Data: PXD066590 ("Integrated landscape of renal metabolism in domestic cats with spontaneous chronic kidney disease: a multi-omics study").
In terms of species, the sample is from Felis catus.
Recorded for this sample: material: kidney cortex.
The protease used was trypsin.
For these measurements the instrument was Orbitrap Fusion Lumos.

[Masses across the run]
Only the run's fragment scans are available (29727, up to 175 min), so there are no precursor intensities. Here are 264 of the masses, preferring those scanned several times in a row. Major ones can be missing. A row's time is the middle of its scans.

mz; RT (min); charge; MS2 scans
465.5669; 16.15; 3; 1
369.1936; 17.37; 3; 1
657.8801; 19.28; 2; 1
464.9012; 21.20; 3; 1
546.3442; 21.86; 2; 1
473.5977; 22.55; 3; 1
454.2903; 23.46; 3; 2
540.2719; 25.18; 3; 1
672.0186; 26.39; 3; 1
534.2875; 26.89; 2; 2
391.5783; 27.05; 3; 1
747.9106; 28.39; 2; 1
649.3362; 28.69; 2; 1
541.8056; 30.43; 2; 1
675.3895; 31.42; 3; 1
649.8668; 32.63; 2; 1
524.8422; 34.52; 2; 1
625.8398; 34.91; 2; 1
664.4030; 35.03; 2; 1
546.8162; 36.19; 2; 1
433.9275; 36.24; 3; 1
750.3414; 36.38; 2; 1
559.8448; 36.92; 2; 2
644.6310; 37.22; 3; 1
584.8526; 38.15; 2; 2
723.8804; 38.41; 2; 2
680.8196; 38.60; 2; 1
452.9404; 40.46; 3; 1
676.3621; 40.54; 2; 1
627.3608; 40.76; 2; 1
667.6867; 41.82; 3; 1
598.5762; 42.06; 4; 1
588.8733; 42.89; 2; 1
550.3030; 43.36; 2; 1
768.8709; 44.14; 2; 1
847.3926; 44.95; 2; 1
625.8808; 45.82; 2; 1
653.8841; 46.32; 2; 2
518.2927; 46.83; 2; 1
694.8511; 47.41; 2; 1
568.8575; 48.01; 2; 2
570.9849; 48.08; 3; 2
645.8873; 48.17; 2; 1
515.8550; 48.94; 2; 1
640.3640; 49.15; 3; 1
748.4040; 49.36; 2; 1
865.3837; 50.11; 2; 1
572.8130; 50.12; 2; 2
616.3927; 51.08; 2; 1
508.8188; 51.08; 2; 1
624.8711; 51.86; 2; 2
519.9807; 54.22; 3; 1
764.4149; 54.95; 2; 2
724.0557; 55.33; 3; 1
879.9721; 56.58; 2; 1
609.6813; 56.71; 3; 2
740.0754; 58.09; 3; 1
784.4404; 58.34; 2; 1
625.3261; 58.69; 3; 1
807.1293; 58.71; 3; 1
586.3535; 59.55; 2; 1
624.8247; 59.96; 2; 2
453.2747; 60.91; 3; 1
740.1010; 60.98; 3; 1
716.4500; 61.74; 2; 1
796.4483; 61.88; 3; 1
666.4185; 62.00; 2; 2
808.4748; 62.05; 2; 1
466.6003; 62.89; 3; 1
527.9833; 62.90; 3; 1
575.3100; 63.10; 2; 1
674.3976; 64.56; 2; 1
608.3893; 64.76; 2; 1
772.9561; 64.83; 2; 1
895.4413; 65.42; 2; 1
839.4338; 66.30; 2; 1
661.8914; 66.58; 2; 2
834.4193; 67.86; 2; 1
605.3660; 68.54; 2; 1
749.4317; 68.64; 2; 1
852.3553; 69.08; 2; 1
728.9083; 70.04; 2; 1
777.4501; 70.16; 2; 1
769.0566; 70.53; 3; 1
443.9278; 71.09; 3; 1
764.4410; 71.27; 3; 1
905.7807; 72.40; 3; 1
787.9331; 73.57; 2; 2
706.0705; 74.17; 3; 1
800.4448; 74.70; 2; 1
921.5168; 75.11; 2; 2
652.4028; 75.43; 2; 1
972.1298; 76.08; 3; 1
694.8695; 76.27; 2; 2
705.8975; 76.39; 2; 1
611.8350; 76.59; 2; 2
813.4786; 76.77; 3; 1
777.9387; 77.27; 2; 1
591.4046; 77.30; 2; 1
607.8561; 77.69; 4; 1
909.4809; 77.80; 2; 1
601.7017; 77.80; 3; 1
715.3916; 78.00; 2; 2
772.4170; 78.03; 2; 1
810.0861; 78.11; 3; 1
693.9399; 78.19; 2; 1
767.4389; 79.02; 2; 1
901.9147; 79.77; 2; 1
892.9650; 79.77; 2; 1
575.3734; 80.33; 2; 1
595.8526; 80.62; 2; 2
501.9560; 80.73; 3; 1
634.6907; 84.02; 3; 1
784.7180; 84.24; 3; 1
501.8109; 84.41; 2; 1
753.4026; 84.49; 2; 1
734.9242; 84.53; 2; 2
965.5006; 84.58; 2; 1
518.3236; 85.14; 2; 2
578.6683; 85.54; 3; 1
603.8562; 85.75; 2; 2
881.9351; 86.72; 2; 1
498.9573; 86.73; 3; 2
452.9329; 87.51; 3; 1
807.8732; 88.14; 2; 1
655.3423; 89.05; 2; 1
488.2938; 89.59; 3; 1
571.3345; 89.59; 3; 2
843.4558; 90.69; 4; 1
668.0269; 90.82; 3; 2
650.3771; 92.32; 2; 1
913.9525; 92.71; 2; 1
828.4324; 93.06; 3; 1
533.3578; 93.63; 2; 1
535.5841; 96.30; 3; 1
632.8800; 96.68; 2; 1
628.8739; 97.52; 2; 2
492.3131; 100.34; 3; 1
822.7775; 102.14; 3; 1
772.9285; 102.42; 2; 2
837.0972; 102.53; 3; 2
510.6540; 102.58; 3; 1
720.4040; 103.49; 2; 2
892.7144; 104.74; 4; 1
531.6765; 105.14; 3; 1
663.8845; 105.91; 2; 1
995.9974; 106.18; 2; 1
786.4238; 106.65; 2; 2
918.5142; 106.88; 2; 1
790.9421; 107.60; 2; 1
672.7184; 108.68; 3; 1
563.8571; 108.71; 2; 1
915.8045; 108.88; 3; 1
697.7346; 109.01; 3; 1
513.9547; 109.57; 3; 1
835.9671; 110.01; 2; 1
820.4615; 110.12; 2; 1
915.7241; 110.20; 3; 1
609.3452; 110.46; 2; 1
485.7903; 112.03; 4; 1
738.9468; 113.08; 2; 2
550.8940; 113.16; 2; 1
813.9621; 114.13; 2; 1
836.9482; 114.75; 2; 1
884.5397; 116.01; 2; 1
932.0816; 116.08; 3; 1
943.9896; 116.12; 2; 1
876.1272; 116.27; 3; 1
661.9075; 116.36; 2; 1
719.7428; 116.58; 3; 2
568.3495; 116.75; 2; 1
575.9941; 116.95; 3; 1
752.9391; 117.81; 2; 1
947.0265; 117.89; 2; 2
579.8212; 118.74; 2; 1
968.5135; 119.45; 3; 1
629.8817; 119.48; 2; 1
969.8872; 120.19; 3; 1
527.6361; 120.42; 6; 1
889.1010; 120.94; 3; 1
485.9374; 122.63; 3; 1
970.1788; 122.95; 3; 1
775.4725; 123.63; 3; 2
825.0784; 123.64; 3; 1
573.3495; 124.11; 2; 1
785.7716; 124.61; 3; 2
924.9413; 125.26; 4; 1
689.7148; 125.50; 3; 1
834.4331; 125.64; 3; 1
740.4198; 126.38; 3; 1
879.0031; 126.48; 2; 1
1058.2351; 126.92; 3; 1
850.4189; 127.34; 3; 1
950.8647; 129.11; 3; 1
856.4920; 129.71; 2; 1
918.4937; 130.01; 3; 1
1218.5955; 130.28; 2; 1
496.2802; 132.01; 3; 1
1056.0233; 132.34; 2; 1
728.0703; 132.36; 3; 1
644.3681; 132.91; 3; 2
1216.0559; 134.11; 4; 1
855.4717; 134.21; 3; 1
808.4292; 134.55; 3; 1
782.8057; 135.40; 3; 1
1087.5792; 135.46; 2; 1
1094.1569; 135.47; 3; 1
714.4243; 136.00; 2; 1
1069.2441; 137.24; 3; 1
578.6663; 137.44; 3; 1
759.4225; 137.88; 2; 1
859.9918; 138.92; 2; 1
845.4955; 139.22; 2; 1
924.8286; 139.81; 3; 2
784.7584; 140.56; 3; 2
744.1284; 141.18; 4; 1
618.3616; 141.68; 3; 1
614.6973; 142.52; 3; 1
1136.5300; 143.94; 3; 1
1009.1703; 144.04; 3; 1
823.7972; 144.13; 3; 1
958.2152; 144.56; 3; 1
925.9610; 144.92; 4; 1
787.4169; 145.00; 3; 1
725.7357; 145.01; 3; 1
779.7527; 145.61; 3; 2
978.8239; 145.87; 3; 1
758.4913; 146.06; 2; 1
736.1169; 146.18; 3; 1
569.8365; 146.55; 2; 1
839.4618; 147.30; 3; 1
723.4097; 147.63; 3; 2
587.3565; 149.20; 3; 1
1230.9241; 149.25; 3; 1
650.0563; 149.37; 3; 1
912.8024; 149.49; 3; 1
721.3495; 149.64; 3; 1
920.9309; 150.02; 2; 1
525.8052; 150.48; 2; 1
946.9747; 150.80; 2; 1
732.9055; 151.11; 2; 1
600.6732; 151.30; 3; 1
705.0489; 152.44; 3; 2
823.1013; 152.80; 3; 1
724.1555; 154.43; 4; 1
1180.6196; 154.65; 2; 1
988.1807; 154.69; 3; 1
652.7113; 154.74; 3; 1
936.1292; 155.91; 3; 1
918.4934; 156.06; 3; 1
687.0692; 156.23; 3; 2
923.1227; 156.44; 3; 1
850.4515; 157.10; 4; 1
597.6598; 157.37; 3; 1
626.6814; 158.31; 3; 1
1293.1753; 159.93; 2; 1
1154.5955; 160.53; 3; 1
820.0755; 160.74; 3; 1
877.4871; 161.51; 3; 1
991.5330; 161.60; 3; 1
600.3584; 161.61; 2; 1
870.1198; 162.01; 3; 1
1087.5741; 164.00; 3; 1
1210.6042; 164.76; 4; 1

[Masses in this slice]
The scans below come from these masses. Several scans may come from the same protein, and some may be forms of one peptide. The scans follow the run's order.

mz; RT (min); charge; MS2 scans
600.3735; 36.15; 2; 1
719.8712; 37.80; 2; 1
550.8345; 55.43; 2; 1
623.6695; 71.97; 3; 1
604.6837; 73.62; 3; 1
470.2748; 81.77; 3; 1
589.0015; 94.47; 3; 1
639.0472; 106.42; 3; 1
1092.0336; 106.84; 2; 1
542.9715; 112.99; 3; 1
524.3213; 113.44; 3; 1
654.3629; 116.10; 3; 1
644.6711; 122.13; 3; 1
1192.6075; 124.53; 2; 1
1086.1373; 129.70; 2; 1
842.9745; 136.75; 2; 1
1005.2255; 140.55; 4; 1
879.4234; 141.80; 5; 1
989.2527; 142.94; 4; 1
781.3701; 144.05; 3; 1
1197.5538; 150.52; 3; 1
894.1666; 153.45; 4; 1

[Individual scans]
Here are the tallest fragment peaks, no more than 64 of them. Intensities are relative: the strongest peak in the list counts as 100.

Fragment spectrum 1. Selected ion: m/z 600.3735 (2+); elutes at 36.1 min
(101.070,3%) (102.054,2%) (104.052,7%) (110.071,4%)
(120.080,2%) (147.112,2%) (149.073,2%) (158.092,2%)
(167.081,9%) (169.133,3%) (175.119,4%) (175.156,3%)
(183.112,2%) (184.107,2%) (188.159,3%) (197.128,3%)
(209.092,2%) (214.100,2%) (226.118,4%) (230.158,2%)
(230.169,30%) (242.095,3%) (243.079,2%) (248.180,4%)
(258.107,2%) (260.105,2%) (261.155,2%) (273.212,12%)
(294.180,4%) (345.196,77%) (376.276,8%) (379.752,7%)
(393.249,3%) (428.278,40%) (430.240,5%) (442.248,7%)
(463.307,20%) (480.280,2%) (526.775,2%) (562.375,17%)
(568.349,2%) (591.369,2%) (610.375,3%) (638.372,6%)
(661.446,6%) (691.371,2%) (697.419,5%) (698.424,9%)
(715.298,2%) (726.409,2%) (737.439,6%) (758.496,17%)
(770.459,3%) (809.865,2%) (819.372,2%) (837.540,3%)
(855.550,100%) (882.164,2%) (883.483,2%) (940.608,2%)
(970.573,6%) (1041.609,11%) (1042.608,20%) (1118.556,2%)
Peak assignments: 376.28 [y1]; 463.31 [y2]; 562.38 [y3]; 661.45 [y4]; 758.50 [y5]; 379.75 [y5^2]; 855.55 [y6]; 428.28 [y6^2]; 345.20 [b1]; 442.25 [b2]; 638.37 [b4]; 737.44 [b5]; 837.54 [y6-H2O]; 610.38 [a4]; 591.37 [precursor-H2O^2]; 169.13 [int(PV-CO)]; 197.13 [int(PV)]; 294.18 [int(PPV)]; 393.25 [int(PPVV)]; 480.28 [int(PPVVS)]; 230.17 [tag ion]
Assignment: (tmt)-DPPVVSK(tmt) [99%]

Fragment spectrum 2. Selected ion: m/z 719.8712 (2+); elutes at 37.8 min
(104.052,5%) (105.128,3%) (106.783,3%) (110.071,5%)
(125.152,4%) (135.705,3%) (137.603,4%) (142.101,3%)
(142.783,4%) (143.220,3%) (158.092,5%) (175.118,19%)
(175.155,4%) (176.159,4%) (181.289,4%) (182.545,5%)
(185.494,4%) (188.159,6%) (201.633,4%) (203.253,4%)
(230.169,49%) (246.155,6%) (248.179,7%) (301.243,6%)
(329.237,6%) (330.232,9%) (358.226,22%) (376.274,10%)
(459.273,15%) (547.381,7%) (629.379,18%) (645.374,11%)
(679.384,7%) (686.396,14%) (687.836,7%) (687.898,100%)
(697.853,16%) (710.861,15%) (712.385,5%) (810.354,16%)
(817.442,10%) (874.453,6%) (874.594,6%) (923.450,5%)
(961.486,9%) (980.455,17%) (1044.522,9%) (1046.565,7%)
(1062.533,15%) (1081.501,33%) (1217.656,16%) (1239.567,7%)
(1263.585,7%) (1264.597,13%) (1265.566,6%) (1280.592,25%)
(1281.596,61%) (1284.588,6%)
Peak assignments: 175.12 [y1]; 246.16 [y2]; 810.35 [y8]; 923.45 [y9]; 980.46 [y10]; 1081.50 [y11]; 358.23 [b1]; 459.27 [b2]; 629.38 [b4]; 686.40 [b5]; 817.44 [b6]; 874.45 [b7]; 961.49 [b8]; 1062.53 [b9]; 1264.60 [b11]; 158.09 [y1-NH3]; 1044.52 [b9-H2O]; 330.23 [a1]; 710.86 [precursor-H2O^2]; 104.05 [M immonium]; 230.17 [tag ion]
Assignment: (tmt)-QTGLGMGSTMAR [99%]

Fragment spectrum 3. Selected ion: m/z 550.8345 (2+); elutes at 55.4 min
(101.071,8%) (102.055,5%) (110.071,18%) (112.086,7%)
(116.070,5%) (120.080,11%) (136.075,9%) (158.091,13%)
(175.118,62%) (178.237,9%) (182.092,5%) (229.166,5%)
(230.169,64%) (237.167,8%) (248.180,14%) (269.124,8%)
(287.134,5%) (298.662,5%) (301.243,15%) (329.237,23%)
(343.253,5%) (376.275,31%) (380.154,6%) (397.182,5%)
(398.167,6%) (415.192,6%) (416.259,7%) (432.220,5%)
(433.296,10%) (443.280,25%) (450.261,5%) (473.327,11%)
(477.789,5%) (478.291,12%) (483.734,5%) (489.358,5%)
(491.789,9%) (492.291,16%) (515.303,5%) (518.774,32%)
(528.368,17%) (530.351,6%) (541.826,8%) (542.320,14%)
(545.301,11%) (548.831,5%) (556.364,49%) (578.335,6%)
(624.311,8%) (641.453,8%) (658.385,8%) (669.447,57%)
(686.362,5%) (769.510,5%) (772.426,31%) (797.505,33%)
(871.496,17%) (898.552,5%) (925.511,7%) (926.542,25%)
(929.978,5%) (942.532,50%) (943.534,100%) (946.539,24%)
Peak assignments: 175.12 [y1]; 432.22 [y3]; 545.30 [y4]; 658.39 [y5]; 772.43 [y6]; 329.24 [b1]; 443.28 [b2]; 556.36 [b3]; 669.45 [b4]; 797.51 [b5]; 926.54 [b6]; 158.09 [y1-NH3]; 287.13 [y2-NH3]; 415.19 [y3-NH3]; 301.24 [a1]; 528.37 [a3]; 641.45 [a4]; 769.51 [a5]; 898.55 [a6]; 541.83 [precursor-H2O^2]; 542.32 [precursor-NH3^2]; 101.07 [Q immonium]; 102.06 [E immonium]; 112.09 [R-NH3 immonium]; 230.17 [tag ion]
Assignment: (tmt)-VNIIQER [70%]; else (tmt)-VNLLQER [30%]
These differ only by I and L, which have the same mass.

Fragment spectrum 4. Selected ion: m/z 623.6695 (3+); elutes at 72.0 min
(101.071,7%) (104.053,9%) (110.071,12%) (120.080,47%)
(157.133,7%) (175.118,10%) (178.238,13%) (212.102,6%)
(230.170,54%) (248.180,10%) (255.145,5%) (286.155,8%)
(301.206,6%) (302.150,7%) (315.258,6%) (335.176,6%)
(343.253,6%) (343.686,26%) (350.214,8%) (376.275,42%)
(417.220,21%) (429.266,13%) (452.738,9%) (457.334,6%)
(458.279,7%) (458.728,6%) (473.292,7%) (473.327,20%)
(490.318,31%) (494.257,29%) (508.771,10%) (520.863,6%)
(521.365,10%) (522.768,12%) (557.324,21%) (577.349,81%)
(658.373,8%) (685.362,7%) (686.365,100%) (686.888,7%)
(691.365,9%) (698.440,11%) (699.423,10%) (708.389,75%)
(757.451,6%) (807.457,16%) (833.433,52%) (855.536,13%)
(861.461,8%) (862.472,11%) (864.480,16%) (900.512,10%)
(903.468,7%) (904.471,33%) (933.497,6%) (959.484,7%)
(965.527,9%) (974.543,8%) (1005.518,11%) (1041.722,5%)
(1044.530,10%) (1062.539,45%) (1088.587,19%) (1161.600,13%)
Peak assignments: 376.28 [y1]; 490.32 [y2]; 577.35 [y3]; 708.39 [y4]; 807.46 [y5]; 864.48 [y6]; 965.53 [y7]; 301.21 [b1]; 429.27 [b2]; 557.32 [b3]; 686.37 [b4]; 833.43 [b5]; 904.47 [b6]; 1005.52 [b7]; 1062.54 [b8]; 1161.60 [b9]; 473.29 [y2-NH3]; 691.37 [y4-NH3]; 1044.53 [b8-H2O]; 658.37 [a4]; 101.07 [Q immonium]; 104.05 [M immonium]; 120.08 [F immonium]; 230.17 [tag ion]
Assignment: (tmt)-AQQEFATGVMSNK(tmt) [99%]

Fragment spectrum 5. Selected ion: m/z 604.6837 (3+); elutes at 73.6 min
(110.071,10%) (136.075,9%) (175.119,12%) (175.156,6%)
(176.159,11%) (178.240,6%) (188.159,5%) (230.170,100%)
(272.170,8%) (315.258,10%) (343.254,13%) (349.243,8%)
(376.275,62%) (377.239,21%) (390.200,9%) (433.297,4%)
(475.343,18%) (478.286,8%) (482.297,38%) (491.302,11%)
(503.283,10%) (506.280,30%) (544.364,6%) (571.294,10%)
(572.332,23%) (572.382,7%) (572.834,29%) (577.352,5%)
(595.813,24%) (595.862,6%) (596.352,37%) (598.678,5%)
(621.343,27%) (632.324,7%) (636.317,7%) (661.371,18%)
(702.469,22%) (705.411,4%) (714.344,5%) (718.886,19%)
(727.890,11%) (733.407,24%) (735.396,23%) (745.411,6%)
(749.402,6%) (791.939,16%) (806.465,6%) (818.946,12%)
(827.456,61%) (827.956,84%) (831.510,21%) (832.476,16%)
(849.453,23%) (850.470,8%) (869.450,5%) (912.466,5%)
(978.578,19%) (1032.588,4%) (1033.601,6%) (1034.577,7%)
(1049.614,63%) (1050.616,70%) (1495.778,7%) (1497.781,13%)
Peak assignments: 376.28 [y1]; 491.30 [y2]; 482.30 [y4^2]; 596.35 [y6^2]; 735.40 [y8^2]; 343.25 [b1]; 621.34 [b3]; 849.45 [b5]; 661.37 [b7^2]; 718.89 [b8^2]; 315.26 [a1]; 598.68 [precursor-H2O^3]; 136.08 [Y immonium]; 230.17 [tag ion]
Assignment: (tmt)-LYDLDK(tmt)DDK(tmt) [99%]

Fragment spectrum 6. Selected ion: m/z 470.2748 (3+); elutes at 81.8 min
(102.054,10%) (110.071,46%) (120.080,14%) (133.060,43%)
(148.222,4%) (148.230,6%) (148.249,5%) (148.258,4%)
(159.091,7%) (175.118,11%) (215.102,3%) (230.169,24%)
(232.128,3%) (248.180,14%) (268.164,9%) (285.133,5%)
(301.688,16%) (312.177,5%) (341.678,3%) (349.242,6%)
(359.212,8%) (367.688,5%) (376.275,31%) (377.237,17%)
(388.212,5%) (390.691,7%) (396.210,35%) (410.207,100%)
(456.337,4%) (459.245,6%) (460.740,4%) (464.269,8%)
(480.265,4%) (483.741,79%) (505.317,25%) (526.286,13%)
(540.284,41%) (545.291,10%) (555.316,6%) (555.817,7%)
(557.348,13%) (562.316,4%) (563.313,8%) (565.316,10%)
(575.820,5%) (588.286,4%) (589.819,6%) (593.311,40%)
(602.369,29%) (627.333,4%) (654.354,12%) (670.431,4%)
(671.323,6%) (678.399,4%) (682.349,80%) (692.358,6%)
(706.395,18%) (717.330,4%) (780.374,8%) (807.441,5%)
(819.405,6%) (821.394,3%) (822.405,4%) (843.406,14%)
Peak assignments: 376.28 [y1]; 505.32 [y2]; 602.37 [y3]; 301.69 [y3^2]; 377.24 [b1]; 464.27 [b2]; 593.31 [b3]; 706.40 [b4]; 807.44 [b5]; 349.24 [a1]; 565.32 [a3]; 678.40 [a4]; 102.05 [E immonium]; 120.08 [F immonium]; 230.17 [tag ion]
Assignment: (tmt)-FSELTPEK(tmt) [99%]

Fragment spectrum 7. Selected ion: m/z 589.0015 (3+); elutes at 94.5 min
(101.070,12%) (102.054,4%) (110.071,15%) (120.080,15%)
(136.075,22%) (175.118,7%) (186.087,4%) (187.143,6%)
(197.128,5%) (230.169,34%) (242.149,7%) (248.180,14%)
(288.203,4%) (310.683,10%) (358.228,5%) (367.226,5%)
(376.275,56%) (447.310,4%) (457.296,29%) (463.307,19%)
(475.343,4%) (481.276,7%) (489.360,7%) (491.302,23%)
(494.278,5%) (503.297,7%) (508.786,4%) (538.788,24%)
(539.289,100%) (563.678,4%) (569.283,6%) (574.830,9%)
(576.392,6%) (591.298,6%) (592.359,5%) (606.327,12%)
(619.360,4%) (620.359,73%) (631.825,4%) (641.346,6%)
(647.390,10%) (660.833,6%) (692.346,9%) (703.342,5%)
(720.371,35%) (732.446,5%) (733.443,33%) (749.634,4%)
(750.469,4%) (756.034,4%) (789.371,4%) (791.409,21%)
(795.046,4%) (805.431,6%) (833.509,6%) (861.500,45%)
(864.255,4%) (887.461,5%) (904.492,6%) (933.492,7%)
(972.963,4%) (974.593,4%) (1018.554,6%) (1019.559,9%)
Peak assignments: 376.28 [y1]; 491.30 [y2]; 606.33 [y3]; 720.37 [y4]; 791.41 [y5]; 904.49 [y6]; 358.23 [b1]; 457.30 [b2]; 620.36 [b3]; 733.44 [b4]; 861.50 [b5]; 974.59 [b6]; 703.34 [y4-NH3]; 887.46 [y6-NH3]; 592.36 [a3]; 833.51 [a5]; 186.09 [int(AN)]; 242.15 [int(IQ)]; 101.07 [Q immonium]; 136.08 [Y immonium]; 230.17 [tag ion]
Assignment: (tmt)-QVYIQLANDDK(tmt) [99%]

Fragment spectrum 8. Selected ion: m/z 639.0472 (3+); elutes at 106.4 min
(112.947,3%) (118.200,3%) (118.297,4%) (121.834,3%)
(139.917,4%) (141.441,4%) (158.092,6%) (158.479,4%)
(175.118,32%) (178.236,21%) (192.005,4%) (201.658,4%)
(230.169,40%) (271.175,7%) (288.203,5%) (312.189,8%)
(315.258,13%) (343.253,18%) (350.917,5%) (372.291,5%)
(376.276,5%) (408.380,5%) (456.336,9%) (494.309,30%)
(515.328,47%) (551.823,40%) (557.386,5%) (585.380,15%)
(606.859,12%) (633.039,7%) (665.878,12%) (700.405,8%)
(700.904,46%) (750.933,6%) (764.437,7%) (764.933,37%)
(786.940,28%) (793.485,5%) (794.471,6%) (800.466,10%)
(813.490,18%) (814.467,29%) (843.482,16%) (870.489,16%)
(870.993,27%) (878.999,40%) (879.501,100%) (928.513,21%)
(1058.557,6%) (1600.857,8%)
Peak assignments: 175.12 [y1]; 288.20 [y2]; 515.33 [y4]; 494.31 [y6^2]; 551.82 [y7^2]; 665.88 [y9^2]; 786.94 [y11^2]; 343.25 [b1]; 456.34 [b2]; 585.38 [b3]; 813.49 [b5]; 928.51 [b6]; 700.90 [b8^2]; 764.93 [b9^2]; 814.47 [b10^2]; 158.09 [y1-NH3]; 271.18 [y2-NH3]; 315.26 [a1]; 557.39 [a3]; 633.04 [precursor-H2O^3]; 230.17 [tag ion]
Assignment: (tmt)-IIELDDK(tmt)DQVIR [99%]

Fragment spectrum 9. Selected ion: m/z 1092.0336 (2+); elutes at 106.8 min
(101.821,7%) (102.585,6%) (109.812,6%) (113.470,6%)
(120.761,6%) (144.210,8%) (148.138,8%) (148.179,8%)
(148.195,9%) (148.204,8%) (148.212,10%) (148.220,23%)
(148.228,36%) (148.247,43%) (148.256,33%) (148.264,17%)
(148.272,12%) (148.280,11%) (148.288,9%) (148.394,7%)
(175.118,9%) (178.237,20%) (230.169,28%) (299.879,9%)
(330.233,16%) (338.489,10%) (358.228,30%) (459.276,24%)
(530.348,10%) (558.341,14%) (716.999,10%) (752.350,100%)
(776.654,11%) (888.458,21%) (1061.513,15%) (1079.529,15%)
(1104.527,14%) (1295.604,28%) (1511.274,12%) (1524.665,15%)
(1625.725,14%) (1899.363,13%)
Peak assignments: 175.12 [y1]; 752.35 [y6]; 1079.53 [y9]; 1295.60 [y11]; 1524.67 [y14]; 1625.73 [y15]; 358.23 [b1]; 459.28 [b2]; 558.34 [b3]; 888.46 [b7]; 1104.53 [b9]; 1061.51 [y9-H2O]; 330.23 [a1]; 530.35 [a3]; 230.17 [tag ion]
Assignment: (tmt)-QTVTGGDSEIVDGFNVC(cam)R [90%]

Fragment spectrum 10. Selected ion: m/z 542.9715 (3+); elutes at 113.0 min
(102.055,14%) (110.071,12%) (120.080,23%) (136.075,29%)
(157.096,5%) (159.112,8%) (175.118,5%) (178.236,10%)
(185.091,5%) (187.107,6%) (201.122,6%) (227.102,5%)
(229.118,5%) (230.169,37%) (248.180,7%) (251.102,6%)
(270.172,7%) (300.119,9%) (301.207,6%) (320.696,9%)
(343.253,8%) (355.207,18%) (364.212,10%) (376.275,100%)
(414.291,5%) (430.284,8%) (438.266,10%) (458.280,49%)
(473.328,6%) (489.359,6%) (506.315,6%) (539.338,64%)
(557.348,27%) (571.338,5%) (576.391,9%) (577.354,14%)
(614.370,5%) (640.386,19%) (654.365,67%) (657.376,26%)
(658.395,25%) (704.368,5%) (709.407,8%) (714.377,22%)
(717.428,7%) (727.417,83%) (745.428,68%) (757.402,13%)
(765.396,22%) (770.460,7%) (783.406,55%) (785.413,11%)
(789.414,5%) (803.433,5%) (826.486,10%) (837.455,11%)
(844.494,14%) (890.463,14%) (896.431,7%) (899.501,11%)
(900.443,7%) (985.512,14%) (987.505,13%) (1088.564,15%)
Peak assignments: 376.28 [y1]; 539.34 [y2]; 270.17 [y2^2]; 654.37 [y3]; 783.41 [y4]; 343.25 [b1]; 458.28 [b2]; 557.35 [b3]; 658.40 [b4]; 745.43 [b5]; 844.49 [b6]; 1088.56 [b8]; 765.40 [y4-H2O]; 640.39 [b4-H2O]; 727.42 [b5-H2O]; 826.49 [b6-H2O]; 430.28 [a2]; 717.43 [a5]; 159.11 [int(SV-CO)]; 187.11 [int(SV)]; 201.12 [int(VT)]; 229.12 [int(VE)]; 102.06 [E immonium]; 136.08 [Y immonium]; 230.17 [tag ion]
Assignment: (tmt)-LDVTSVEDYK(tmt) [99%]

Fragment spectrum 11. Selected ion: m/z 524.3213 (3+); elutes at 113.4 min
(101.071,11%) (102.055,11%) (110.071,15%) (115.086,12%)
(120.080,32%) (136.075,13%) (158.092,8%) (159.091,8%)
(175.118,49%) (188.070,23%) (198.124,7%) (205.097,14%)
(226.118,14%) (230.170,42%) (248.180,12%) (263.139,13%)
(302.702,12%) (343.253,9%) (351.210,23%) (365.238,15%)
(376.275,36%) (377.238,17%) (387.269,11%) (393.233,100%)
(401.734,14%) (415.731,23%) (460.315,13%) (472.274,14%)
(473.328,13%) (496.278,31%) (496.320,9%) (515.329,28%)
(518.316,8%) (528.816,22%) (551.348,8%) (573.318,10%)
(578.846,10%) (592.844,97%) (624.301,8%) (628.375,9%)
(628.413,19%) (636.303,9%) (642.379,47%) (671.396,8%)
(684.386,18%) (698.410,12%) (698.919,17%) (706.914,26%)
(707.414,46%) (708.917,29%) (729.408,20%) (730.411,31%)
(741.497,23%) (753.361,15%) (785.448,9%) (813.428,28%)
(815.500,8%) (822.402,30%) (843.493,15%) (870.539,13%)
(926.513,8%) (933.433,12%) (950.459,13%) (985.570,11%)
Peak assignments: 175.12 [y1]; 387.27 [y3]; 515.33 [y4]; 628.41 [y5]; 741.50 [y6]; 870.54 [y7]; 985.57 [y8]; 343.25 [b1]; 351.21 [b4^2]; 415.73 [b5^2]; 472.27 [b6^2]; 528.82 [b7^2]; 592.84 [b8^2]; 642.38 [b9^2]; 698.92 [b10^2]; 158.09 [y1-NH3]; 684.39 [b4-NH3]; 813.43 [b5-NH3]; 926.51 [b6-NH3]; 518.32 [precursor-H2O^3]; 101.07 [Q immonium]; 102.06 [E immonium]; 230.17 [tag ion]
Assignment: (tmt)-ISRDELLQVLR [99%]

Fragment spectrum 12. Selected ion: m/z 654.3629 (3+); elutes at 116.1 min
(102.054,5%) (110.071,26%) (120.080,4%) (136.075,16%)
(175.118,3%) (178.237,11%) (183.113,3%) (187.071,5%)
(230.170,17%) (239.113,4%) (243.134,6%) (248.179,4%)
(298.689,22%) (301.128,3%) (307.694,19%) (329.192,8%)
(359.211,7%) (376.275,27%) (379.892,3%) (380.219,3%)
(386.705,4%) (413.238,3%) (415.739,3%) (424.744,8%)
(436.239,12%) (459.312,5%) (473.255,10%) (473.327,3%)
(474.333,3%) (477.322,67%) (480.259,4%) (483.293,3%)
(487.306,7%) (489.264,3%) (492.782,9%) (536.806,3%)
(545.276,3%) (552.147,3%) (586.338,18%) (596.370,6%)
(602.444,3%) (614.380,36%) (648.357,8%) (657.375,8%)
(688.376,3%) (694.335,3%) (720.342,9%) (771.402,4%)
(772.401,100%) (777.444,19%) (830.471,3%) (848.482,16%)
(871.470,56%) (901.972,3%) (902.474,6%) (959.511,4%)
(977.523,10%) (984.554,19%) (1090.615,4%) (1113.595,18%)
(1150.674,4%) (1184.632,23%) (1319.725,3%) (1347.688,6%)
Peak assignments: 376.28 [y1]; 477.32 [y2]; 614.38 [y3]; 307.69 [y3^2]; 777.44 [y4]; 848.48 [y5]; 424.74 [y5^2]; 977.52 [y6]; 489.26 [y6^2]; 1090.62 [y7]; 688.38 [y10^2]; 359.21 [b1]; 473.26 [b2]; 586.34 [b3]; 657.38 [b4]; 772.40 [b5]; 871.47 [b6]; 984.55 [b7]; 1113.60 [b8]; 1184.63 [b9]; 1347.69 [b10]; 459.31 [y2-H2O]; 596.37 [y3-H2O]; 298.69 [y3-H2O^2]; 380.22 [y4-H2O^2]; 830.47 [y5-H2O]; 415.74 [y5-H2O^2]; 959.51 [y6-H2O]; 480.26 [y6-H2O^2]; 536.81 [y7-H2O^2]; 648.36 [precursor-H2O^3]; 187.07 [int(AD)]; 239.11 [int(HT)]; 243.13 [int(LE)]; 301.13 [int(YH)]; 413.24 [int(VLEA)]; 102.05 [E immonium]; 110.07 [H immonium]; 136.08 [Y immonium]; 230.17 [tag ion]
Assignment: (tmt)-ENIADVLEAYHTK(tmt) [99%]

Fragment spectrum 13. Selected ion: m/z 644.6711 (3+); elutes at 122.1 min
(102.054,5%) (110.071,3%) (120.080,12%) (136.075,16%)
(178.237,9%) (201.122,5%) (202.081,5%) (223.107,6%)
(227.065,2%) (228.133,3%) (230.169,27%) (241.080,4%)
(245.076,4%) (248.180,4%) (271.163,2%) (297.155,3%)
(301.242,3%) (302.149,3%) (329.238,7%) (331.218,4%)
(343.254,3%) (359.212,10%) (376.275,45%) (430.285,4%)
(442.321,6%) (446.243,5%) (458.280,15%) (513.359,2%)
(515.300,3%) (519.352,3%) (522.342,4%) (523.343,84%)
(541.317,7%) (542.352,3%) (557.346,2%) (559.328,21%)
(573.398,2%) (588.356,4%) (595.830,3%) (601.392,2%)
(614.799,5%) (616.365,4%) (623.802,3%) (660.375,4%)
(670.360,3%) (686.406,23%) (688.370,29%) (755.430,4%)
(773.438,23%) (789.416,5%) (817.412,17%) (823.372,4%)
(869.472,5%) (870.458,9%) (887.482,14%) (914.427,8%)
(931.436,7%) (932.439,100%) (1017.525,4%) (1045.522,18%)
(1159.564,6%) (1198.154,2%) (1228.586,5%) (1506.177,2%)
Peak assignments: 376.28 [y1]; 523.34 [y2]; 686.41 [y3]; 773.44 [y4]; 887.48 [y5]; 359.21 [b1]; 458.28 [b2]; 559.33 [b3]; 688.37 [b4]; 817.41 [b5]; 932.44 [b6]; 1045.52 [b7]; 1159.56 [b8]; 755.43 [y4-H2O]; 869.47 [y5-H2O]; 870.46 [y5-NH3]; 541.32 [b3-H2O]; 670.36 [b4-H2O]; 914.43 [b6-H2O]; 1228.59 [b9-H2O]; 331.22 [a1]; 430.29 [a2]; 660.38 [a4]; 789.42 [a5]; 1017.53 [a7]; 201.12 [int(VT)]; 202.08 [int(NS)]; 227.07 [int(ED-H2O)]; 228.13 [int(LN)]; 245.08 [int(ED)]; 102.05 [E immonium]; 120.08 [F immonium]; 136.08 [Y immonium]; 230.17 [tag ion]
Assignment: (tmt)-EVTEEDLNSYFK(tmt) [99%]

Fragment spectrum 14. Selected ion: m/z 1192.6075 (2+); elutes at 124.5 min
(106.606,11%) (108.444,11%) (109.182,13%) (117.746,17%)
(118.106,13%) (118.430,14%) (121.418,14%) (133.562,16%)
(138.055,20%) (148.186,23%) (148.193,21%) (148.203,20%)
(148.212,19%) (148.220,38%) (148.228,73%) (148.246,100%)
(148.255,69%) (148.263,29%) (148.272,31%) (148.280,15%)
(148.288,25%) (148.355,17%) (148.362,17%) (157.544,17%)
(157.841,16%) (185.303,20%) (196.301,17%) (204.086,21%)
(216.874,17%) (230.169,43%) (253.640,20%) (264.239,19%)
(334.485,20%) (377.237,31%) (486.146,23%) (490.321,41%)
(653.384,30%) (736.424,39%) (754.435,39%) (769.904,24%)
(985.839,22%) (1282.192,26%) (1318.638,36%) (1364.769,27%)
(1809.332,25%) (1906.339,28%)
Peak assignments: 1318.64 [y13]; 377.24 [b1]; 490.32 [b2]; 653.38 [b3]; 754.44 [b4]; 736.42 [b4-H2O]; 230.17 [tag ion]
Assignment: (tmt)-FLYTVPN(deam)GNNPTGNSLTTSR as its M+1 isotope [70%]

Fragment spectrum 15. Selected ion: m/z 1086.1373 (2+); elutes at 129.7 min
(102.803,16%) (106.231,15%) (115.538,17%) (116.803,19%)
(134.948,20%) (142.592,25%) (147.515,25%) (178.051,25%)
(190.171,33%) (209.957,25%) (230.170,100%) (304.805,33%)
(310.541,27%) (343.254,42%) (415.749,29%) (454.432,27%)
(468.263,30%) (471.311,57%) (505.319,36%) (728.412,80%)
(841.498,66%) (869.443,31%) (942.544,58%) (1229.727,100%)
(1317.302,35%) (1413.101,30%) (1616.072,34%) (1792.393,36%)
Peak assignments: 505.32 [y2]; 1229.73 [y9]; 343.25 [b1]; 471.31 [b2]; 728.41 [b4]; 841.50 [b5]; 942.54 [b6]; 230.17 [tag ion]
Assignment: (tmt)-IQEQLTPSQIVSLEK(tmt) [90%]

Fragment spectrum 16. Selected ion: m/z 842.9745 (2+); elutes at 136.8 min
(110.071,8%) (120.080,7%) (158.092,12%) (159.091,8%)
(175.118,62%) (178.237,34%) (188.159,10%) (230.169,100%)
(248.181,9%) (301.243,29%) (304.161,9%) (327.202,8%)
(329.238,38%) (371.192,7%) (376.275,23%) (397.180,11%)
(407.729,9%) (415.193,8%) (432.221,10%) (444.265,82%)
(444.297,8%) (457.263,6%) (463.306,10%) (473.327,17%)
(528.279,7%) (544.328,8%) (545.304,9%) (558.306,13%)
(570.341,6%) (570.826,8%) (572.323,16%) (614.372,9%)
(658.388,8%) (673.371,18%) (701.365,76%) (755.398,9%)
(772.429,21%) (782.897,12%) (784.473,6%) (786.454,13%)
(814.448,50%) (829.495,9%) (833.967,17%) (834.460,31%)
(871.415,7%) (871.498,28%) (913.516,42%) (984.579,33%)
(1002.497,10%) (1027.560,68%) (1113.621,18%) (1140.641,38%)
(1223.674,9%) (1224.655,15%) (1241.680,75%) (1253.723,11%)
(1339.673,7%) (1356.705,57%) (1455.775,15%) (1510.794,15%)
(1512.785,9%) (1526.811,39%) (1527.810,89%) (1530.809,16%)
Peak assignments: 175.12 [y1]; 304.16 [y2]; 432.22 [y3]; 545.30 [y4]; 658.39 [y5]; 772.43 [y6]; 871.50 [y7]; 984.58 [y8]; 1113.62 [y9]; 1241.68 [y10]; 1356.71 [y11]; 329.24 [b1]; 444.27 [b2]; 572.32 [b3]; 701.37 [b4]; 814.45 [b5]; 913.52 [b6]; 1027.56 [b7]; 1140.64 [b8]; 1253.72 [b9]; 158.09 [y1-NH3]; 415.19 [y3-NH3]; 528.28 [y4-NH3]; 755.40 [y6-NH3]; 1223.67 [y10-H2O]; 1224.66 [y10-NH3]; 1339.67 [y11-NH3]; 301.24 [a1]; 544.33 [a3]; 673.37 [a4]; 786.45 [a5]; 833.97 [precursor-H2O^2]; 834.46 [precursor-NH3^2]; 327.20 [int(IVN)]; 371.19 [int(QEI)]; 230.17 [tag ion]
Assignment: (tmt)-VDQEIVNIIQER [99%]

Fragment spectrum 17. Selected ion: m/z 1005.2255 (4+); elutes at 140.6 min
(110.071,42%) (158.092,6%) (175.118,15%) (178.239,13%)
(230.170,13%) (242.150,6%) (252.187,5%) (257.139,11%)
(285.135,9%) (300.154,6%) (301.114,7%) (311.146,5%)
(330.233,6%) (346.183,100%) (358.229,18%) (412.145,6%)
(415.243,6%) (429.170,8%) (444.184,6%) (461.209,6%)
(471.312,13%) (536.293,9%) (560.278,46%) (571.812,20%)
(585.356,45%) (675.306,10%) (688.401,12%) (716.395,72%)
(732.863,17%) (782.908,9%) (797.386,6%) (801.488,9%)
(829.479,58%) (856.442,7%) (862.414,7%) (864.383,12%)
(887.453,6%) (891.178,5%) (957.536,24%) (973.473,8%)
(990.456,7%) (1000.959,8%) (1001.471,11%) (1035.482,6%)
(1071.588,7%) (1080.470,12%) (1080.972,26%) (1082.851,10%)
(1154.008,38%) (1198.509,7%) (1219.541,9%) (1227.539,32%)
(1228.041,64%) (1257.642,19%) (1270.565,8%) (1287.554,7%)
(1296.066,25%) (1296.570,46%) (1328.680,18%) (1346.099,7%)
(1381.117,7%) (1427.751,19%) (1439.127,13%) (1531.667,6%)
Peak assignments: 175.12 [y1]; 346.18 [y3]; 461.21 [y4]; 560.28 [y5]; 675.31 [y6]; 887.45 [y8]; 732.86 [y13^2]; 797.39 [y14^2]; 1080.47 [y18^2]; 1154.01 [y19^2]; 1227.54 [y20^2]; 1296.07 [y21^2]; 864.38 [y21^3]; 1381.12 [y23^2]; 358.23 [b1]; 471.31 [b2]; 585.36 [b3]; 716.40 [b4]; 829.48 [b5]; 957.54 [b6]; 1071.59 [b7]; 1257.64 [b9]; 1328.68 [b10]; 1427.75 [b11]; 782.91 [b12^2]; 856.44 [b13^2]; 158.09 [y1-NH3]; 444.18 [y4-NH3]; 1287.55 [y21-NH3^2]; 1001.47 [b15-NH3^2]; 330.23 [a1]; 688.40 [a4]; 801.49 [a5]; 1000.96 [precursor-NH3^4]; 242.15 [int(IQ)]; 257.14 [int(HF-CO)]; 285.14 [int(HF)]; 301.11 [int(NAD)]; 429.17 [int(QNAD)]; 110.07 [H immonium]; 230.17 [tag ion]; 1080.97 [y18^2 iso1]; 1228.04 [y20^2 iso1]; 1296.57 [y21^2 iso1]
Assignment: (tmt)-QLNMIQNADAVHFFC(cam)NYEESRGNYLVDVDGNR [99%]

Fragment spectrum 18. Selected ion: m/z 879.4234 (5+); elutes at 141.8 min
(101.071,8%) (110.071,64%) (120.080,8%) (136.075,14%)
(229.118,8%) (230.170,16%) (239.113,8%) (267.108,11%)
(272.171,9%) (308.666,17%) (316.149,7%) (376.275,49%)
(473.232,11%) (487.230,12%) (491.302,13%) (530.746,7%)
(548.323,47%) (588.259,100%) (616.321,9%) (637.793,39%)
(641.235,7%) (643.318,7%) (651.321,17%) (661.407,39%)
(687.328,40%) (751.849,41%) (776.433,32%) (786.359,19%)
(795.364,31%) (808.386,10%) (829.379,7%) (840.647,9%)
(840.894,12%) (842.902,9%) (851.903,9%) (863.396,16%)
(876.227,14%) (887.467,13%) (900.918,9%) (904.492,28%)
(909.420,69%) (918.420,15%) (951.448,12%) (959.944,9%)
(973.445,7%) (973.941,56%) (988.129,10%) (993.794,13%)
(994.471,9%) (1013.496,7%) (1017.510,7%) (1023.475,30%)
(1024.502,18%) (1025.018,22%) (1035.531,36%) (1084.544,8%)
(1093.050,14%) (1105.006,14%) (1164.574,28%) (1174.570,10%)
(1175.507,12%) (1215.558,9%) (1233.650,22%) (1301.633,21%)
Peak assignments: 376.28 [y1]; 491.30 [y2]; 548.32 [y3]; 661.41 [y4]; 776.43 [y5]; 904.49 [y6]; 1035.53 [y7]; 1164.57 [y8]; 1301.63 [y9]; 651.32 [y9^2]; 1093.05 [y17^2]; 1174.57 [y18^2]; 616.32 [b3]; 308.67 [b3^2]; 973.45 [b6]; 487.23 [b6^2]; 530.75 [b7^2]; 1175.51 [b8]; 588.26 [b8^2]; 637.79 [b9^2]; 687.33 [b10^2]; 751.85 [b11^2]; 795.36 [b12^2]; 851.90 [b13^2]; 909.42 [b14^2]; 973.94 [b15^2]; 1023.48 [b16^2]; 1105.01 [b17^2]; 993.79 [b24^3]; 887.47 [y6-NH3]; 1084.54 [y17-NH3^2]; 786.36 [b12-H2O^2]; 842.90 [b13-H2O^2]; 229.12 [int(VE)]; 239.11 [int(HT)]; 267.11 [int(HE)]; 316.15 [int(VES)]; 101.07 [Q immonium]; 110.07 [H immonium]; 120.08 [F immonium]; 136.08 [Y immonium]; 230.17 [tag ion]
Assignment: (tmt)-RDDNNESDVVESLDEVYHTGTFVQIHEMQDLGDK(tmt) [99%]

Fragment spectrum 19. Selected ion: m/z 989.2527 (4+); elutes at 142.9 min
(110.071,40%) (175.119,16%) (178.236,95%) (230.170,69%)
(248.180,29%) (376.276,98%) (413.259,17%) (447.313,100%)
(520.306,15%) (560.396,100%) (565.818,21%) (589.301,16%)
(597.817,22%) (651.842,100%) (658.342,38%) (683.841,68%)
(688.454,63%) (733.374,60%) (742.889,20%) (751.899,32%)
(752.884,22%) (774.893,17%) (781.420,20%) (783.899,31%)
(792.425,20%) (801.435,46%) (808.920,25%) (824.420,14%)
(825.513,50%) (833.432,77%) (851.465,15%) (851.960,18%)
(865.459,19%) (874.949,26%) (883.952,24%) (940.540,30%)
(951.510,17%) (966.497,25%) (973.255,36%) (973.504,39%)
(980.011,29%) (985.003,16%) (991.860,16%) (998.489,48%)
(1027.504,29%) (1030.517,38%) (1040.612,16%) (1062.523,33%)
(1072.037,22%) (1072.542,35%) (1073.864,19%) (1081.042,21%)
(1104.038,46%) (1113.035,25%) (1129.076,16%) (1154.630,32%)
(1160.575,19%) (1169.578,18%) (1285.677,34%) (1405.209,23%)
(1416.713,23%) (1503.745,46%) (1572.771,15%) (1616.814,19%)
Peak assignments: 376.28 [y1]; 447.31 [y2]; 560.40 [y3]; 688.45 [y4]; 825.51 [y5]; 413.26 [y5^2]; 940.54 [y6]; 520.31 [y7^2]; 1154.63 [y8]; 1285.68 [y9]; 1416.71 [y10]; 1503.75 [y11]; 1616.81 [y12]; 808.92 [y12^2]; 865.46 [y13^2]; 951.51 [y15^2]; 980.01 [y16^2]; 597.82 [b6^2]; 683.84 [b8^2]; 733.37 [b9^2]; 783.90 [b10^2]; 833.43 [b11^2]; 883.95 [b12^2]; 998.49 [b14^2]; 1062.52 [b16^2]; 1113.04 [b17^2]; 1169.58 [b18^2]; 589.30 [b3-H2O]; 658.34 [b4-CH4SO]; 774.89 [b10-H2O^2]; 824.42 [b11-H2O^2]; 874.95 [b12-H2O^2]; 1104.04 [b17-H2O^2]; 1160.58 [b18-H2O^2]; 973.26 [precursor-CH4SO^4]; 985.00 [precursor-NH3^4]; 110.07 [H immonium]; 230.17 [tag ion]; 973.50 [precursor-CH4SO^4 iso1]
Assignment: (tmt)-M(ox)MVDK(tmt)DGDVTVTNDGATILSMMDVDHQIAK(tmt) [80%]; else (tmt)-MM(ox)VDK(tmt)DGDVTVTNDGATILSMMDVDHQIAK(tmt) [15%]
The doubt is over which residue is modified.

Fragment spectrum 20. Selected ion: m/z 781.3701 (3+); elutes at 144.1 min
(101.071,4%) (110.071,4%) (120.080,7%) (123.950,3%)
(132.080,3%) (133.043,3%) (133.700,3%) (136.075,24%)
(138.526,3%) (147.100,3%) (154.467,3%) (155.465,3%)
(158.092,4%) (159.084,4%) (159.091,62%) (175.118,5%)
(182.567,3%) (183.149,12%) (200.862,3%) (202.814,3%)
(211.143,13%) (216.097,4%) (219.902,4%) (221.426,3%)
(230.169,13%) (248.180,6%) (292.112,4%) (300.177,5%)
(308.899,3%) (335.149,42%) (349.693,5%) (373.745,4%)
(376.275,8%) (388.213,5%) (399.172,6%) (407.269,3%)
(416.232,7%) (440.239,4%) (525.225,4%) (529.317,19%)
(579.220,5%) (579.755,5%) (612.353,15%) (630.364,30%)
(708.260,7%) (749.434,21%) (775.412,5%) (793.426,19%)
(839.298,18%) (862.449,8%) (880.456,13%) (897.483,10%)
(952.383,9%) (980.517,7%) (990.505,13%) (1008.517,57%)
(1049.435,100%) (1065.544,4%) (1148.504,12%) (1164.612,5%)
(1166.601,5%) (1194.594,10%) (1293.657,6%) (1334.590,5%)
Peak assignments: 175.12 [y1]; 335.15 [y2]; 579.22 [y4]; 708.26 [y5]; 839.30 [y6]; 952.38 [y7]; 1049.44 [y8]; 525.23 [y8^2]; 1148.50 [y9]; 1334.59 [y10]; 416.23 [b2]; 529.32 [b3]; 630.36 [b4]; 793.43 [b5]; 880.46 [b6]; 1008.52 [b7]; 1194.59 [b8]; 1293.66 [b9]; 158.09 [y1-NH3]; 612.35 [b4-H2O]; 775.41 [b5-H2O]; 862.45 [b6-H2O]; 990.51 [b7-H2O]; 980.52 [a7]; 1166.60 [a8]; 183.15 [int(PL-CO)]; 211.14 [int(PL)]; 216.10 [int(SQ)]; 101.07 [Q immonium]; 133.04 [C(cam) immonium]; 136.08 [Y immonium]; 159.09 [W immonium]; 230.17 [tag ion]
Assignment: (tmt)-GEITYSQWVPLMEEDC(cam)R [99%]

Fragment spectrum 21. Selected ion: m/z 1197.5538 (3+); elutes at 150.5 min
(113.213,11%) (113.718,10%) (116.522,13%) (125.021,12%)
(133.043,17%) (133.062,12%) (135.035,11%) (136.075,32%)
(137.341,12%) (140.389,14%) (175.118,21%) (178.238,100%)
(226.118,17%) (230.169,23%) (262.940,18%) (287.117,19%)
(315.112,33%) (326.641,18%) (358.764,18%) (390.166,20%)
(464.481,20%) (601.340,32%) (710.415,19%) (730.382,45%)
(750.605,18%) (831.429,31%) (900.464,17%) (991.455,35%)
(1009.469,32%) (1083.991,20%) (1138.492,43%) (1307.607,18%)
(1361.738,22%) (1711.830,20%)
Peak assignments: 175.12 [y1]; 1009.47 [y9]; 1711.83 [y15]; 601.34 [b3]; 730.38 [b4]; 831.43 [b5]; 991.46 [b6]; 1138.49 [b7]; 226.12 [int(APG)]; 315.11 [int(PGC(cam))]; 390.17 [int(PEY)]; 133.04 [C(cam) immonium]; 136.08 [Y immonium]; 230.17 [tag ion]
Assignment: (tmt)-EELETC(cam)M(ox)INQAPGC(cam)PEYSILSFMGAFHGR as its M+1 isotope [90%]

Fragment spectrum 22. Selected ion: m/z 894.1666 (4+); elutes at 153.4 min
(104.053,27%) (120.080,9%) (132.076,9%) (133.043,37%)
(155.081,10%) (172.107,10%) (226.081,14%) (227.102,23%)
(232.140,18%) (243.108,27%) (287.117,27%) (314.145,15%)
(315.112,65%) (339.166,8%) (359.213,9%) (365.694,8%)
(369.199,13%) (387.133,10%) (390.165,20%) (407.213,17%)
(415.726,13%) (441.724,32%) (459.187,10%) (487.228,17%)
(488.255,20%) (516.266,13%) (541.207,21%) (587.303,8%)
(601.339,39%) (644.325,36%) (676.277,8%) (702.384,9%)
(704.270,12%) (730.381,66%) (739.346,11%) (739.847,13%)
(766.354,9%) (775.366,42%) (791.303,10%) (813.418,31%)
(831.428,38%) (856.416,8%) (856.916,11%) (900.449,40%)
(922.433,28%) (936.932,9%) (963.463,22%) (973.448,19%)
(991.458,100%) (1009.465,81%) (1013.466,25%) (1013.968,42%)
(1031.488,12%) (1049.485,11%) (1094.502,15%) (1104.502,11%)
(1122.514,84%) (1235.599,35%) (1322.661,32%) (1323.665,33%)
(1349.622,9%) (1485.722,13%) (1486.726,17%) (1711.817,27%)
Peak assignments: 232.14 [y2]; 369.20 [y3]; 516.27 [y4]; 587.30 [y5]; 644.33 [y6]; 775.37 [y7]; 922.43 [y8]; 1009.47 [y9]; 1322.66 [y12]; 1485.72 [y13]; 1711.82 [y15]; 856.42 [y15^2]; 1013.47 [y18^2]; 359.21 [b1]; 488.26 [b2]; 601.34 [b3]; 730.38 [b4]; 831.43 [b5]; 991.46 [b6]; 1349.62 [b9]; 813.42 [b5-H2O]; 973.45 [b6-H2O]; 702.38 [a4]; 963.46 [a6]; 155.08 [int(PG)]; 227.10 [int(PE)]; 243.11 [int(NQ)]; 314.15 [int(NQA)]; 315.11 [int(PGC(cam))]; 387.13 [int(C(cam)PE)]; 390.17 [int(PEY)]; 487.23 [int(MINQ)]; 541.21 [int(PGC(cam)PE)]; 704.27 [int(PGC(cam)PEY)]; 104.05 [M immonium]; 120.08 [F immonium]; 133.04 [C(cam) immonium]; 856.92 [y15^2 iso1]; 1013.97 [y18^2 iso1]; 1323.67 [y12 iso1]; 1486.73 [y13 iso1]
Assignment: (tmt)-EELETC(cam)MINQAPGC(cam)PEYSILSFMGAFHGR [99%]

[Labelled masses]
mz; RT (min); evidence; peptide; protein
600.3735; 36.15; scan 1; (tmt)-DPPVVSK(tmt); EPHX2
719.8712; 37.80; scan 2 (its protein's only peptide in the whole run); (tmt)-QTGLGMGSTMAR; SLC22A6 (rests on one peptide)
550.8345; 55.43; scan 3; (tmt)-VNIIQER (I or L uncertain); NDUFB10
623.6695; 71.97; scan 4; (tmt)-AQQEFATGVMSNK(tmt); SCAMP1
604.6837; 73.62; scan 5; (tmt)-LYDLDK(tmt)DDK(tmt); CHP1
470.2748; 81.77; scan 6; (tmt)-FSELTPEK(tmt); CCT5
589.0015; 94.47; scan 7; (tmt)-QVYIQLANDDK(tmt); TFAM
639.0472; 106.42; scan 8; (tmt)-IIELDDK(tmt)DQVIR; BBOX1
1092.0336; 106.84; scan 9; (tmt)-QTVTGGDSEIVDGFNVC(cam)R; BBOX1
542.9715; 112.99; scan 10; (tmt)-LDVTSVEDYK(tmt); CCT5
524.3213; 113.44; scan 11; (tmt)-ISRDELLQVLR; CHP1
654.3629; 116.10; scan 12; (tmt)-ENIADVLEAYHTK(tmt); HIBCH
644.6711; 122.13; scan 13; (tmt)-EVTEEDLNSYFK(tmt); HIBCH
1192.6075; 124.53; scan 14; (tmt)-FLYTVPN(deam)GNNPTGNSLTTSR as its M+1 isotope (uncertain); AADAT, if the peptide is right
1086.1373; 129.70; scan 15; (tmt)-IQEQLTPSQIVSLEK(tmt); TFAM
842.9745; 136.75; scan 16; (tmt)-VDQEIVNIIQER; NDUFB10
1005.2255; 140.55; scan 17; (tmt)-QLNMIQNADAVHFFC(cam)NYEESRGNYLVDVDGNR; ABAT
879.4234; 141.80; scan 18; (tmt)-RDDNNESDVVESLDEVYHTGTFVQIHEMQDLGDK(tmt); LONP1
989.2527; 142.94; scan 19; (tmt)-M(ox)MVDK(tmt)DGDVTVTNDGATILSMMDVDHQIAK(tmt) (site uncertain); CCT5
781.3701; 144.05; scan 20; (tmt)-GEITYSQWVPLMEEDC(cam)R; EPHX2
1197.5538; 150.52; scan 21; (tmt)-EELETC(cam)M(ox)INQAPGC(cam)PEYSILSFMGAFHGR as its M+1 isotope; ABAT
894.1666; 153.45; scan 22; (tmt)-EELETC(cam)MINQAPGC(cam)PEYSILSFMGAFHGR; ABAT

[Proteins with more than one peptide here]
- Scans 1 and 20: 2 peptides of AB hydrolase-1 domain-containing protein (EPHX2, A0ABI7ZL20). These scans cover residues 56-72 and 547-553 of its 554 residues.
- Scans 3 and 16: 2 peptides of NADH dehydrogenase [ubiquinone] 1 beta subcomplex subunit 10 (NDUFB10, A0ABI7WCT0). These scans cover residues 92-103 of its 170 residues.
- Scans 5 and 11: 2 peptides of EF-hand domain-containing protein (CHP1, A0ABI7Y289). These scans cover residues 267-286 of its 341 residues.
- Scans 6, 10 and 19: 3 peptides of T-complex protein 1 subunit epsilon (CCT5, A0ABI7YZ56). These scans cover residues 60-89, 266-275 and 345-352 of its 541 residues.
- Scans 7 and 15: 2 peptides of Transcription factor A, mitochondrial (TFAM, A0ABI7ZCS7). These scans cover residues 158-172 and 239-249 of its 287 residues.
- Scans 8 and 9: 2 peptides of gamma-butyrobetaine dioxygenase (BBOX1, A0ABI7XT10). These scans cover residues 222-239 and 277-288 of its 387 residues.
- Scans 12 and 13: 2 peptides of 3-hydroxyisobutyryl-CoA hydrolase (HIBCH, A0ABI7ZCK7). These scans cover residues 238-250 and 398-409 of its 418 residues.
- Scans 17, 21 and 22: 2 peptides of 4-aminobutyrate aminotransferase, mitochondrial (ABAT, A0ABI7WQ92). These scans cover residues 61-92 and 192-220 of its 500 residues.